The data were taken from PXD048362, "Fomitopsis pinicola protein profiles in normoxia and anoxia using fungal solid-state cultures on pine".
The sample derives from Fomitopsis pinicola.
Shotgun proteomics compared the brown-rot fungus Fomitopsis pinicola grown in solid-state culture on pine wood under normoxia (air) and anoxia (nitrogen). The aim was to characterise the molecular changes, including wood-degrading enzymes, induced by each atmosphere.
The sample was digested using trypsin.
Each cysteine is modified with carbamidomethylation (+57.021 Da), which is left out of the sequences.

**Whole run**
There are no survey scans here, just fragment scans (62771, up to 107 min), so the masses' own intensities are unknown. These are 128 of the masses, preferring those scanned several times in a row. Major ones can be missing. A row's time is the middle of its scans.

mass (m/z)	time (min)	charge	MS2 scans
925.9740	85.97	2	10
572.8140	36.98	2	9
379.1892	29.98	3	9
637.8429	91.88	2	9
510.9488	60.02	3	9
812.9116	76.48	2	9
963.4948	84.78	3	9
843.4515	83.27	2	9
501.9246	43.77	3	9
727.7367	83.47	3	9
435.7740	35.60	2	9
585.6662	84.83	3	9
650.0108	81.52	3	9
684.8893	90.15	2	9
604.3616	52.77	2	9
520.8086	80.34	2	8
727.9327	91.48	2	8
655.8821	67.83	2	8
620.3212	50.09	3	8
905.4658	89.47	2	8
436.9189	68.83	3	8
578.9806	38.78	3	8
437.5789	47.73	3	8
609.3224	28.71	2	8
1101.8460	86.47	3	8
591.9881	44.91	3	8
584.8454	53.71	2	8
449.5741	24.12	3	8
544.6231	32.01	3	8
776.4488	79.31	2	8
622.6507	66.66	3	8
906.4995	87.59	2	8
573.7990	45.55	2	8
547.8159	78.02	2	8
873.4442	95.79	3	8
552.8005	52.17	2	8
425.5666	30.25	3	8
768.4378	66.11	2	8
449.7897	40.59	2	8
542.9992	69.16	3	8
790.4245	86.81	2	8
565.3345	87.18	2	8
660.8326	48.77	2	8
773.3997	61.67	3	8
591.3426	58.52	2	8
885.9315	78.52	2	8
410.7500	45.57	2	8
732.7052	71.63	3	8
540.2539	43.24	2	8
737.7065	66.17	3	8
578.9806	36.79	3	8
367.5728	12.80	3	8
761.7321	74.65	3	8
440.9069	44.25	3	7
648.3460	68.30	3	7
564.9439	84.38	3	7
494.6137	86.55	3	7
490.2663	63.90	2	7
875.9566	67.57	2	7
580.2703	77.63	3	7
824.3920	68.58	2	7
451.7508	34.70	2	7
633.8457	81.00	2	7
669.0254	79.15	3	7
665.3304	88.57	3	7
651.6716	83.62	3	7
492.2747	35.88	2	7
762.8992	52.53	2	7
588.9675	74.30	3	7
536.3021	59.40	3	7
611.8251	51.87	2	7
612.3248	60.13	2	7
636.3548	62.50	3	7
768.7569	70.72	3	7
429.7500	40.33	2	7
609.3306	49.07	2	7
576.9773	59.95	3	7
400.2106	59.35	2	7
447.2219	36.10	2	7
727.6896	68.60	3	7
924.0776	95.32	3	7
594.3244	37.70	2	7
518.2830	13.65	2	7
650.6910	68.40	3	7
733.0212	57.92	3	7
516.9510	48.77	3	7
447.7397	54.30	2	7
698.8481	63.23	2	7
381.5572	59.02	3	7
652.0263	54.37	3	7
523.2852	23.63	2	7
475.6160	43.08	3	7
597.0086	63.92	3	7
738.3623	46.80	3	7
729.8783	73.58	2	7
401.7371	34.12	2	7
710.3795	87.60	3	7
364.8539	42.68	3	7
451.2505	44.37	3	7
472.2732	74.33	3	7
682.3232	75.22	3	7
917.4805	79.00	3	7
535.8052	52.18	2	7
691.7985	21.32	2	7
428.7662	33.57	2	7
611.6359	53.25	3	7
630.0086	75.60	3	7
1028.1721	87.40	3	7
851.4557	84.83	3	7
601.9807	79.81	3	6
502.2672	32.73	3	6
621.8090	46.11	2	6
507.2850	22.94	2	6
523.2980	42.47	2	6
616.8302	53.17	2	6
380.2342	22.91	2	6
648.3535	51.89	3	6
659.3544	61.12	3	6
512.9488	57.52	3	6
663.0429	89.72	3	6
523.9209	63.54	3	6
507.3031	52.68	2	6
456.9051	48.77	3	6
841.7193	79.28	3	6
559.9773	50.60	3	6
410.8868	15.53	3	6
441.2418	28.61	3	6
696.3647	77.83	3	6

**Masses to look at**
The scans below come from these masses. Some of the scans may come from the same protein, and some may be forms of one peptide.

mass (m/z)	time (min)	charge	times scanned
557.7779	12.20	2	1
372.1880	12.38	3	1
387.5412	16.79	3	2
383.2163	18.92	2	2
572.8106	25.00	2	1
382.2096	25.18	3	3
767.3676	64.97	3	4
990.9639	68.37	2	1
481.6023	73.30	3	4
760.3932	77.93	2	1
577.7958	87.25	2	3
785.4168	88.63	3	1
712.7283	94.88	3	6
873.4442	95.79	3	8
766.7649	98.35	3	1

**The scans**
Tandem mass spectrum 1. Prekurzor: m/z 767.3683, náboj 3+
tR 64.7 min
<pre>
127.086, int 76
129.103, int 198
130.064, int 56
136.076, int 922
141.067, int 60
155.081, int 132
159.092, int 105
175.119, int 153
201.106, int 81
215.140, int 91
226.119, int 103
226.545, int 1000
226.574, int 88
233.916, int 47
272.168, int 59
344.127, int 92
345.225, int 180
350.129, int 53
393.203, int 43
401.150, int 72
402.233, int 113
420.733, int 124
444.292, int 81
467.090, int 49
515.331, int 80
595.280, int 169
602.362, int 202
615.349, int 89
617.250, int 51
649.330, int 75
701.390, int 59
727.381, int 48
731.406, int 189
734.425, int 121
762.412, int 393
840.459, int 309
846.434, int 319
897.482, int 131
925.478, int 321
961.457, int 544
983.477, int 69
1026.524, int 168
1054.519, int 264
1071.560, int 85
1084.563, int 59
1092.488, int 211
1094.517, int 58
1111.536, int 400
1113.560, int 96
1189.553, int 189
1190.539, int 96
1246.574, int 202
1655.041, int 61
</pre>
Peak labels:
- 175.12: y1
- 345.23: y3
- 444.29: y4
- 515.33: y5
- 602.36: y6
- 731.41: y7
- 846.43: y8
- 961.46: y9
- 1092.49: y10
- 1189.55: y11
- 595.28: y11++
- 1246.57: y12
- 649.33: b5
- 762.41: b6
- 925.48: b7
- 1054.52: b8
- 1111.54: b9
- 1094.52: b9-NH3
- 734.43: a6
- 897.48: a7
- 1026.52: a8
- 127.09: GP-CO internal
- 155.08: GP internal
- 215.14: TL internal
- 344.13: PMD internal
- 401.15: GPMD internal
- 136.08: imm Y
Interpretation: YRVETLYEGPMDDESAVGIR
Reliability: 99%

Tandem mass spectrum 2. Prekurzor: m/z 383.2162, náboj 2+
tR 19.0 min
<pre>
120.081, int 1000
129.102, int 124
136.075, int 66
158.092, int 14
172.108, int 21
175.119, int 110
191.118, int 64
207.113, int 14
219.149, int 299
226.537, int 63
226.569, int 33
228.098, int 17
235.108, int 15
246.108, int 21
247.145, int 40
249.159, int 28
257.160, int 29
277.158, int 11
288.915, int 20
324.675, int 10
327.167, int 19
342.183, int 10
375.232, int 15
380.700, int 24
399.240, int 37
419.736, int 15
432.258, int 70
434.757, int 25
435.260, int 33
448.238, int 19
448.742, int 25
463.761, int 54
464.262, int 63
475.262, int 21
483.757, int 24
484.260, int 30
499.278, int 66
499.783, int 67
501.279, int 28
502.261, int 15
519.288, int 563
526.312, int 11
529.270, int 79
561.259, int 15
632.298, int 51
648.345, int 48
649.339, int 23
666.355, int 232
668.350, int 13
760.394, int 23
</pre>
Peak labels:
- 175.12: y1
- 375.23: y3
- 432.26: y4
- 519.29: y5
- 666.36: y6
- 247.15: b2
- 158.09: y1-NH3
- 257.16: y2-NH3
- 501.28: y5-H2O
- 502.26: y5-NH3
- 648.35: y6-H2O
- 649.34: y6-NH3
- 324.68: y6-H2O++
- 219.15: a2
- 207.11: FS-CO internal
- 228.10: SGT-H2O internal
- 235.11: FS internal
- 246.11: SGT internal
- 120.08: imm F
Interpretation: VFSGTVR
Reliability: 99%

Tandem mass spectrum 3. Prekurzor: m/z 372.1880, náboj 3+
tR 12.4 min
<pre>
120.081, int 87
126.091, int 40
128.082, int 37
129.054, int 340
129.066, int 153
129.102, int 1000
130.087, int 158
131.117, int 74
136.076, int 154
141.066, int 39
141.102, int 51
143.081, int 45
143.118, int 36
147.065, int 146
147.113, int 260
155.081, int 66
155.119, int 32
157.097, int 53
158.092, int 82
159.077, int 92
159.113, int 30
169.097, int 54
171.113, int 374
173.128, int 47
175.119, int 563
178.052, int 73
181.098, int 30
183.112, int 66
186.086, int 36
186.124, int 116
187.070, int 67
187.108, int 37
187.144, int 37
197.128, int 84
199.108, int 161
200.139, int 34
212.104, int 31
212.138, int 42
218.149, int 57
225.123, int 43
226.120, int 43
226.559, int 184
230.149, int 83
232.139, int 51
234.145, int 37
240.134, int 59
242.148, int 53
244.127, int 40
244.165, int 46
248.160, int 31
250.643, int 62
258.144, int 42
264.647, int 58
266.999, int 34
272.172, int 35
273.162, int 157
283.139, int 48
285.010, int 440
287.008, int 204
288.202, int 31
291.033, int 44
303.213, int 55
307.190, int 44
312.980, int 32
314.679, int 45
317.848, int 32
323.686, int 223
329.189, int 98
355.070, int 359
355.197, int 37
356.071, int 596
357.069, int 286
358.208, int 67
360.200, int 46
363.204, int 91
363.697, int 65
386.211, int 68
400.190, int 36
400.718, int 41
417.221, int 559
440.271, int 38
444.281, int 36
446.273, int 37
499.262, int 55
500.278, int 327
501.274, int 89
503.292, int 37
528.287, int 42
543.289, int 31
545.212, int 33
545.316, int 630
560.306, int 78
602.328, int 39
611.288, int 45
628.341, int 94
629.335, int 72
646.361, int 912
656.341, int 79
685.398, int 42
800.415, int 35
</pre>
Peak labels:
- 175.12: y1
- 500.28: y4
- 250.64: y4++
- 685.40: y6
- 800.42: y7
- 400.72: y7++
- 129.07: b2
- 158.09: y1-NH3
Interpretation: GADADGKPLDR
Reliability: 90%

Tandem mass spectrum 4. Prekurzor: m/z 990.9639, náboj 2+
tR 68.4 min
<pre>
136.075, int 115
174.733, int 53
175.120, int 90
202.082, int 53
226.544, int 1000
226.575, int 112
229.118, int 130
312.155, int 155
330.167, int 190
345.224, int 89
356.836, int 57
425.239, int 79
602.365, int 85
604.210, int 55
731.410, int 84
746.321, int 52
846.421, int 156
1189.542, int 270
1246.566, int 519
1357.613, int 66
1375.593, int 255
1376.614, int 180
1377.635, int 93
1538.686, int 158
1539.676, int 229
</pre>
Relative to scan 1, the neutral mass is about 319.17 Da lighter. Recurring here: that scan's y1, y3, y6, y7, y8, y11 and y12. Moved by the same mass: scan 1's b5 to 330.17 (b3 here).
Peak labels:
- 175.12: y1
- 345.22: y3
- 602.37: y6
- 731.41: y7
- 846.42: y8
- 1189.54: y11
- 1246.57: y12
- 1375.59: y13
- 1538.69: y14
- 229.12: b2
- 330.17: b3
- 1357.61: y13-H2O
- 312.16: b3-H2O
- 425.24: b4-H2O
- 136.08: imm Y
Interpretation: VETLYEGPMDDESAVGIR
Reliability: 99%

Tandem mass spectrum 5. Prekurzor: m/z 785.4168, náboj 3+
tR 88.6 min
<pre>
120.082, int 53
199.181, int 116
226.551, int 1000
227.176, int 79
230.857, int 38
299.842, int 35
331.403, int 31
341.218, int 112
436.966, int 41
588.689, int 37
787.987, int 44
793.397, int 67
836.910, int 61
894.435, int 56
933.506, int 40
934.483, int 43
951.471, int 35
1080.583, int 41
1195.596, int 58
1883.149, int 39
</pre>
Peak labels:
- 933.51: y9
- 1080.58: y10
- 1195.60: y11
- 793.40: y15++
- 836.91: y16++
- 894.44: y17++
- 227.18: b2
- 341.22: b3
- 199.18: a2
- 120.08: imm F
Interpretation: LINLIDSPGHVDFSSEVTAALR
Reliability: 90%

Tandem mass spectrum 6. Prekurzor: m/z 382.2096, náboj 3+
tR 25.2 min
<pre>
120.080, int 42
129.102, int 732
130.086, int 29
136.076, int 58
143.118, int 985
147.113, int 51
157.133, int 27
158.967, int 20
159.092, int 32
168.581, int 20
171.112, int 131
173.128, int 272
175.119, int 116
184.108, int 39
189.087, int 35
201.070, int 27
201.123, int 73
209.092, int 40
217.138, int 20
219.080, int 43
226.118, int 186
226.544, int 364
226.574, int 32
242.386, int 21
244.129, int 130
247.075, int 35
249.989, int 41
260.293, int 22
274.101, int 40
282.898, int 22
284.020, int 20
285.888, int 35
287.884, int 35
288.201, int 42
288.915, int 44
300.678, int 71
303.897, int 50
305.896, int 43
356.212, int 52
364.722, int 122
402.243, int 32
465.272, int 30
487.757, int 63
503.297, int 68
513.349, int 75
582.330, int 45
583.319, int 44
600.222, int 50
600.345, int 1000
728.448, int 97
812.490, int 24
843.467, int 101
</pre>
Peak labels:
- 175.12: y1
- 288.20: y2
- 402.24: y3
- 503.30: y4
- 600.35: y5
- 300.68: y5++
- 728.45: y6
- 364.72: y6++
- 843.47: y7
- 487.76: y8++
- 171.11: b2
- 582.33: y5-H2O
- 583.32: y5-NH3
- 356.21: y6-NH3++
- 143.12: a2
- 219.08: MD-CO internal
- 244.13: DK internal
- 247.08: MD internal
Interpretation: GLMDKPTNIR
Reliability: 99%

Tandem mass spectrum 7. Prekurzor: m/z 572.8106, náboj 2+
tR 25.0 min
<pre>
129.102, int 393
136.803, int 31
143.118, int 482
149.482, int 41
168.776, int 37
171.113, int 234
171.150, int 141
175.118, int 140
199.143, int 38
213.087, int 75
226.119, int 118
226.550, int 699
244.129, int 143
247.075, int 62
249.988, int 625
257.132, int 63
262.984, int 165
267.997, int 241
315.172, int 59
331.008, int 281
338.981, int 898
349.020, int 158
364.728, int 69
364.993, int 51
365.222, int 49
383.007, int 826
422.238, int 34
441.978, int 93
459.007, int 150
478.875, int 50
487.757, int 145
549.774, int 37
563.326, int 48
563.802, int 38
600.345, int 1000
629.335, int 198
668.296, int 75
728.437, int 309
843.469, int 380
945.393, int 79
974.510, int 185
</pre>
The same neutral mass as scan 6, in a different charge state and at about the same time. Recurring here: that scan's b2, y1, y5, y6, y6++, y7 and y8++.
Peak labels:
- 175.12: y1
- 600.35: y5
- 728.44: y6
- 364.73: y6++
- 843.47: y7
- 422.24: y7++
- 974.51: y8
- 487.76: y8++
- 171.11: b2
- 143.12: a2
- 563.80: p-H2O++
Interpretation: GLMDKPTNIR
Reliability: 99%

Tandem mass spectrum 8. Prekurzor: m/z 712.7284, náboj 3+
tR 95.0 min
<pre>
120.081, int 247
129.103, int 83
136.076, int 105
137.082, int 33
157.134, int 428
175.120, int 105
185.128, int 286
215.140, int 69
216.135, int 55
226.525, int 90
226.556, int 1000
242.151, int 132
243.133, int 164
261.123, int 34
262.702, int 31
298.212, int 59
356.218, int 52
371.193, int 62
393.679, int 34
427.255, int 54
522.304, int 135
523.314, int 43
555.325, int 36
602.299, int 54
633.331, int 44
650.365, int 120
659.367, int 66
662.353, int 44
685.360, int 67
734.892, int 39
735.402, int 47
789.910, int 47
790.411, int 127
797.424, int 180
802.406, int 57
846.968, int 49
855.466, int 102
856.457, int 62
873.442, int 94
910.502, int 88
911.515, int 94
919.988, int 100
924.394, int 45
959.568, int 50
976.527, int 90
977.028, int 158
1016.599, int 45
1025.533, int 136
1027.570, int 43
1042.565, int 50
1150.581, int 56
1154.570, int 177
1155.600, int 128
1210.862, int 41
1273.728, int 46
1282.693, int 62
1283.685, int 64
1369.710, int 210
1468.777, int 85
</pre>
Peak labels:
- 175.12: y1
- 522.30: y4
- 650.37: y5
- 797.42: y6
- 910.50: y7
- 1025.53: y8
- 1154.57: y9
- 1282.69: y10
- 1369.71: y11
- 685.36: y11++
- 1468.78: y12
- 734.89: y12++
- 855.47: y14++
- 919.99: y15++
- 976.53: y16++
- 185.13: b2
- 298.21: b3
- 427.26: b4
- 633.33: y5-NH3
- 789.91: y13-H2O++
- 790.41: y13-NH3++
- 735.40: b13-NH3++
- 157.13: a2
- 215.14: LE-CO internal
- 216.14: SK internal
- 242.15: LQ internal
- 243.13: LE internal
- 356.22: LLE internal
- 371.19: ELQ internal
- 120.08: imm F
- 977.03: y16++ isotope
Interpretation: ALLELQVSKEDLFQSFLR
Reliability: 99%

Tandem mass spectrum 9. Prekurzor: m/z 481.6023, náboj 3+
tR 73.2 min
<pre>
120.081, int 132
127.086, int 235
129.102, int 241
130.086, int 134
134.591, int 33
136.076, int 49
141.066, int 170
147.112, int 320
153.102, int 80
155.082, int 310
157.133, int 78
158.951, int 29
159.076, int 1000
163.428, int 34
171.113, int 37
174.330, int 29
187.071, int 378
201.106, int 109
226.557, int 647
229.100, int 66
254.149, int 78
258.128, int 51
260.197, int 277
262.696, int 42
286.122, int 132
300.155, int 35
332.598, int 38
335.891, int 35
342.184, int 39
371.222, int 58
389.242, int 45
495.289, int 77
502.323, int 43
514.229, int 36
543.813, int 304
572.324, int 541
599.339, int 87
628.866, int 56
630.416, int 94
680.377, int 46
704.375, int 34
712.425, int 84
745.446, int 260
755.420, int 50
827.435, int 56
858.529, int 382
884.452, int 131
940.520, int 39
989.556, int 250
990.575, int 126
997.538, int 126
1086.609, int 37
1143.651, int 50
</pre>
Peak labels:
- 147.11: y1
- 260.20: y2
- 389.24: y3
- 502.32: y4
- 630.42: y5
- 745.45: y6
- 858.53: y7
- 495.29: y8++
- 543.81: y9++
- 1143.65: y10
- 572.32: y10++
- 628.87: y11++
- 187.07: b2
- 300.16: b3
- 129.10: y1-H2O
- 130.09: y1-NH3
- 159.08: a2
- 127.09: GP-CO internal
- 155.08: GP internal
- 171.11: IG internal
- 201.11: PM-CO internal
- 229.10: PM internal
- 286.12: GPM internal
- 342.18: PML internal
Interpretation: DAIGPMLDKLEIK
Reliability: 99%

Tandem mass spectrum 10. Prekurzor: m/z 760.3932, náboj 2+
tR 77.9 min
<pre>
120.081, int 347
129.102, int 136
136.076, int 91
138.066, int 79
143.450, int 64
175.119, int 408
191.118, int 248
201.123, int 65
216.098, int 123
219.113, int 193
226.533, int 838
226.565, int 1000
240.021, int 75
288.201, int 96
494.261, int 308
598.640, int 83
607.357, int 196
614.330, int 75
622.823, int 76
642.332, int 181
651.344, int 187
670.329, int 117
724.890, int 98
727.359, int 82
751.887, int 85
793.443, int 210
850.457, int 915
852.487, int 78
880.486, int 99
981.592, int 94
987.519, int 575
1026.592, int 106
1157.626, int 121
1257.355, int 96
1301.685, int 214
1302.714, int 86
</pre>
Peak labels:
- 175.12: y1
- 288.20: y2
- 607.36: y5
- 793.44: y6
- 850.46: y7
- 987.52: y8
- 494.26: y8++
- 1157.63: y10
- 622.82: y11++
- 1301.69: y12
- 651.34: y12++
- 219.11: b2
- 670.33: b7
- 727.36: b8
- 642.33: y12-H2O++
- 191.12: a2
- 751.89: p-NH3++
- 120.08: imm F
Interpretation: AFGSGLHGWAFTLR
Reliability: 99%

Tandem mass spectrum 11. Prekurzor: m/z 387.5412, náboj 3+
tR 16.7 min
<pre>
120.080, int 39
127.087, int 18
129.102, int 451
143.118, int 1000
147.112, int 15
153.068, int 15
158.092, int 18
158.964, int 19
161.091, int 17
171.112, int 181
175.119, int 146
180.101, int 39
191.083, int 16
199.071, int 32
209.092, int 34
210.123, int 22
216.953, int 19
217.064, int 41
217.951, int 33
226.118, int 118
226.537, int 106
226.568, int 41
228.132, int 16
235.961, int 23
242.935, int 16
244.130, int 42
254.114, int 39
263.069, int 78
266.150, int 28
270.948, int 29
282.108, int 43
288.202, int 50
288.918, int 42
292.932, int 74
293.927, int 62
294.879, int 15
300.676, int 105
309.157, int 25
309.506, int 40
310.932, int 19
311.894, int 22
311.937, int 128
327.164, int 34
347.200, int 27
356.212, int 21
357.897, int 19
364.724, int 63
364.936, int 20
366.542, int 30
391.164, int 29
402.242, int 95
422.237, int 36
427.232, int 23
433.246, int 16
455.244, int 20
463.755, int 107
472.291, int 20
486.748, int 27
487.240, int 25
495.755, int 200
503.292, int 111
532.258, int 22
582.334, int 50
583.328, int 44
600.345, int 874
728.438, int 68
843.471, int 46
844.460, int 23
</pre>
Against scan 6, this peptide measures about 15.99 Da heavier. The peaks in common include that scan's y2, y3, y4, y5, y5++, y6, y6++ and y7. Shifted by that mass, divided by the ion's charge: that scan's y8++ to 495.76.
Peak labels:
- 175.12: y1
- 288.20: y2
- 402.24: y3
- 503.29: y4
- 600.35: y5
- 300.68: y5++
- 728.44: y6
- 364.72: y6++
- 843.47: y7
- 422.24: y7++
- 495.76: y8++
- 171.11: b2
- 158.09: y1-NH3
- 582.33: y5-H2O
- 356.21: y6-NH3++
- 463.76: y8-CH4SO++
- 486.75: y8-H2O++
- 487.24: y8-NH3++
- 143.12: a2
- 228.13: NI internal
- 244.13: DK internal
- 263.07: M[Oxidation]D internal
- 391.16: M[Oxidation]DK internal
Interpretation: GLM[Oxidation]DKPTNIR
Reliability: 99%

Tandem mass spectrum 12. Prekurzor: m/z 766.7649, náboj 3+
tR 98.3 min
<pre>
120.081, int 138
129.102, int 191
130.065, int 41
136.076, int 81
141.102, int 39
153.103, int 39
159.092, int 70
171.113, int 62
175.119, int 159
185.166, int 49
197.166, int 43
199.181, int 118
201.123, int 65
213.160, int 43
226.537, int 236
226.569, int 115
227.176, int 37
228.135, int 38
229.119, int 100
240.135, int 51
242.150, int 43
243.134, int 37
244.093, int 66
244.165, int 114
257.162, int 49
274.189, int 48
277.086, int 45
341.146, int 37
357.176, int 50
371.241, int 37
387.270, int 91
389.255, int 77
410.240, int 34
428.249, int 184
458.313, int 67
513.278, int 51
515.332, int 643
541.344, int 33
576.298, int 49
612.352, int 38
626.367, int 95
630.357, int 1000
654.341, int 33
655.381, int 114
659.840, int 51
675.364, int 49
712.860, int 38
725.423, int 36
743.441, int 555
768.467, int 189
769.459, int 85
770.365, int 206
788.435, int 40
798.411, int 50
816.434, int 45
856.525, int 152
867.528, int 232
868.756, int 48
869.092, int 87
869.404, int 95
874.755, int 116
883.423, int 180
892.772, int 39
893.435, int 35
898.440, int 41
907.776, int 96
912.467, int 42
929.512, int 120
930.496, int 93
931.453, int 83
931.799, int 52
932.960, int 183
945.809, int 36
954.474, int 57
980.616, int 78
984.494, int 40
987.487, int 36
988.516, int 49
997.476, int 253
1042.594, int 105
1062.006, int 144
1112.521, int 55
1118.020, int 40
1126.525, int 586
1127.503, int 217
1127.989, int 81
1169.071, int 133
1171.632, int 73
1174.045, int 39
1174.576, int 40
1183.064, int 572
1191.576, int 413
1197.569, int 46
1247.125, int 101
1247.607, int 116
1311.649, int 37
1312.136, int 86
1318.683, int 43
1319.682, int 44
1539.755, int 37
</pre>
Peak labels:
- 244.17: y2
- 428.25: y4
- 541.34: y5
- 655.38: y6
- 768.47: y7
- 867.53: y8
- 980.62: y9
- 389.26: b3
- 816.43: b8
- 929.51: b9
- 1042.59: b10
- 1171.63: b11
- 1318.68: b12
- 659.84: b12++
- 129.10: y1-H2O
- 410.24: y4-H2O
- 371.24: b3-H2O
- 798.41: b8-H2O
- 912.47: b9-NH3
- 513.28: b10-NH3++
- 788.44: a8
- 120.08: imm F
- 1319.68: b12 isotope
Interpretation: KFLPAGDSLLEM[Oxidation]IVINLPSPK
Reliability: 99%

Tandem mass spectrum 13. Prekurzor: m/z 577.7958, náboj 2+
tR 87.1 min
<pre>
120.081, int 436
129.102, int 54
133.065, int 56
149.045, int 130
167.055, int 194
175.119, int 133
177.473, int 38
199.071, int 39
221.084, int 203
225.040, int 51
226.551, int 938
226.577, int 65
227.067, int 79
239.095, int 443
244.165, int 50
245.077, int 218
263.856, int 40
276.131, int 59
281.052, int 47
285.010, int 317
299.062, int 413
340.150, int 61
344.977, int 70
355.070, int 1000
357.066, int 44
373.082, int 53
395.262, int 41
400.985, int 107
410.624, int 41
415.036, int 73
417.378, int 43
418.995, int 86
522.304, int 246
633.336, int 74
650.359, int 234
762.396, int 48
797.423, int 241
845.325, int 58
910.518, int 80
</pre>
Relative to scan 8, the neutral mass is about 981.59 Da lighter. Shared peaks include that scan's y1, y4, y5, y6 and y7.
Peak labels:
- 175.12: y1
- 522.30: y4
- 650.36: y5
- 797.42: y6
- 910.52: y7
- 245.08: b2
- 633.34: y5-NH3
- 227.07: b2-H2O
- 340.15: b3-H2O
- 120.08: imm F
Interpretation: EDLFQSFLR
Reliability: 99%

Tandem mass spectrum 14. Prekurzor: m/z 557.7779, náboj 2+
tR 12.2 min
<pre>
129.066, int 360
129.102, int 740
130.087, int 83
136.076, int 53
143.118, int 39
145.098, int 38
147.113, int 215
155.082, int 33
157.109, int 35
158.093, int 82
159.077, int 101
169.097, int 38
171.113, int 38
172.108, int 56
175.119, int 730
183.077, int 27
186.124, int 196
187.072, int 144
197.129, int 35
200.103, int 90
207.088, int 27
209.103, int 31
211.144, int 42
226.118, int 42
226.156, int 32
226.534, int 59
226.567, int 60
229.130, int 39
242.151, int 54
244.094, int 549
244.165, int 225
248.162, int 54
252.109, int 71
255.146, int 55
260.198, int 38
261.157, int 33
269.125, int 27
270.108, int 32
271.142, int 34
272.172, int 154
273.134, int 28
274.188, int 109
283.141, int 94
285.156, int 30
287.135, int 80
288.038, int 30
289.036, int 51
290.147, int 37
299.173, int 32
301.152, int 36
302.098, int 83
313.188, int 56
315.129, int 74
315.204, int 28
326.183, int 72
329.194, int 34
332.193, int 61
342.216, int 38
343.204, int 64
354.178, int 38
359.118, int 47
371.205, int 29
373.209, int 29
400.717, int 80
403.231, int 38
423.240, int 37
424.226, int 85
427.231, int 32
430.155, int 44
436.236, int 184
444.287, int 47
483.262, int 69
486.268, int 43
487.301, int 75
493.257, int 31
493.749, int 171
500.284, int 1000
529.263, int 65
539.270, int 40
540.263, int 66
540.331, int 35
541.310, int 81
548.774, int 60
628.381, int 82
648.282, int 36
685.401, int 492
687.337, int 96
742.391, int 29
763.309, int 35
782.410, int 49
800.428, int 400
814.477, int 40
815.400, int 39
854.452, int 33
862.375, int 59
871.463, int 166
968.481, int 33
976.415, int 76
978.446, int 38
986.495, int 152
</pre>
The same neutral mass as scan 3, in a different charge state and at about the same time. Recurring here: scan 3's b2, y1, y4, y6, y7 and y7++.
Peak labels:
- 175.12: y1
- 290.15: y2
- 403.23: y3
- 500.28: y4
- 628.38: y5
- 685.40: y6
- 343.20: y6++
- 800.43: y7
- 400.72: y7++
- 871.46: y8
- 436.24: y8++
- 986.50: y9
- 493.75: y9++
- 529.26: y10++
- 129.07: b2
- 244.09: b3
- 315.13: b4
- 430.16: b5
- 157.11: y1-H2O
- 158.09: y1-NH3
- 483.26: y4-NH3
- 782.41: y7-H2O
- 427.23: y8-H2O++
- 968.48: y9-H2O
- 287.14: a4
- 548.77: p-H2O++
- 159.08: AD-CO internal
- 186.12: GK internal
- 187.07: AD internal
- 211.14: PL internal
- 226.16: KP internal
- 301.15: DGK internal
- 302.10: DAD internal
- 359.12: DADG internal
Interpretation: GADADGKPLDR
Reliability: 99%

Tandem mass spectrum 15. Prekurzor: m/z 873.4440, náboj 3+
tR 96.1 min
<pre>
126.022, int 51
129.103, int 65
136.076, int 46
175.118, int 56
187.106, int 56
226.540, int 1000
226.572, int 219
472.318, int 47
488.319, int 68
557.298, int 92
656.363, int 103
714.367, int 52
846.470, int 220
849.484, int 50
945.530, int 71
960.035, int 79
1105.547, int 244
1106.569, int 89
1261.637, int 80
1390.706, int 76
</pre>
Peak labels:
- 175.12: y1
- 488.32: y4
- 846.47: y7
- 945.53: y8
- 1105.55: y9
- 1261.64: y11
- 1390.71: y12
- 557.30: b6
- 656.36: b7
Interpretation: VTDGALVVVDCVEGVCVQTETVLR
Reliability: 90%

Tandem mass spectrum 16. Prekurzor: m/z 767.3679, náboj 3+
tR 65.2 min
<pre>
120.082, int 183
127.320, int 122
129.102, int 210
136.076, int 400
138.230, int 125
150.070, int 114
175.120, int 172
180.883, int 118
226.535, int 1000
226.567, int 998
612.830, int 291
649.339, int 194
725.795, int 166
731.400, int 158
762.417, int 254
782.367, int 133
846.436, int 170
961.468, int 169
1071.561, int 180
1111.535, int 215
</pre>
The same precursor as scan 1. The peaks in common include that scan's b5, b6, b9, y1, y7, y8 and y9.
Peak labels:
- 175.12: y1
- 731.40: y7
- 846.44: y8
- 961.47: y9
- 649.34: b5
- 762.42: b6
- 1111.54: b9
- 136.08: imm Y
Interpretation: YRVETLYEGPMDDESAVGIR
Reliability: 90%

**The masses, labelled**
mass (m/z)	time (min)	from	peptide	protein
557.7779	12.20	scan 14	GADADGKPLDR	Elongation factor 2 (S8E972)
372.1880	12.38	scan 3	GADADGKPLDR	Elongation factor 2 (S8E972)
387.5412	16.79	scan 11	GLM[Oxidation]DKPTNIR	Elongation factor 2 (S8E972)
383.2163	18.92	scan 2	VFSGTVR	Elongation factor 2 (S8E972)
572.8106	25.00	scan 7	GLMDKPTNIR	Elongation factor 2 (S8E972)
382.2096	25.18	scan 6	GLMDKPTNIR	Elongation factor 2 (S8E972)
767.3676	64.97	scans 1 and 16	YRVETLYEGPMDDESAVGIR	Elongation factor 2 (S8E972)
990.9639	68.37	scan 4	VETLYEGPMDDESAVGIR	Elongation factor 2 (S8E972)
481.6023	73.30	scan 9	DAIGPMLDKLEIK	Elongation factor 2 (S8E972)
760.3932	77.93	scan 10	AFGSGLHGWAFTLR	Elongation factor 2 (S8E972)
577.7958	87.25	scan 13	EDLFQSFLR	Elongation factor 2 (S8E972)
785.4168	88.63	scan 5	LINLIDSPGHVDFSSEVTAALR	Elongation factor 2 (S8E972)
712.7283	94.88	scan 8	ALLELQVSKEDLFQSFLR	Elongation factor 2 (S8E972)
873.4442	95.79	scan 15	VTDGALVVVDCVEGVCVQTETVLR	Elongation factor 2 (S8E972)
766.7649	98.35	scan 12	KFLPAGDSLLEM[Oxidation]IVINLPSPK	Elongation factor 2 (S8E972)

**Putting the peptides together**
- Scans 1, 2, 3, 4, 5, 6, 7, 8, 9, 10, 11, 12, 13, 14, 15 and 16: 12 peptides of Elongation factor 2 (FOMPIDRAFT_1023239, S8E972, Fomitopsis schrenkii). These scans cover residues 11-20, 99-144, 163-180, 210-223, 261-271, 294-306, 326-346, 351-370 and 400-406 of its 842 residues.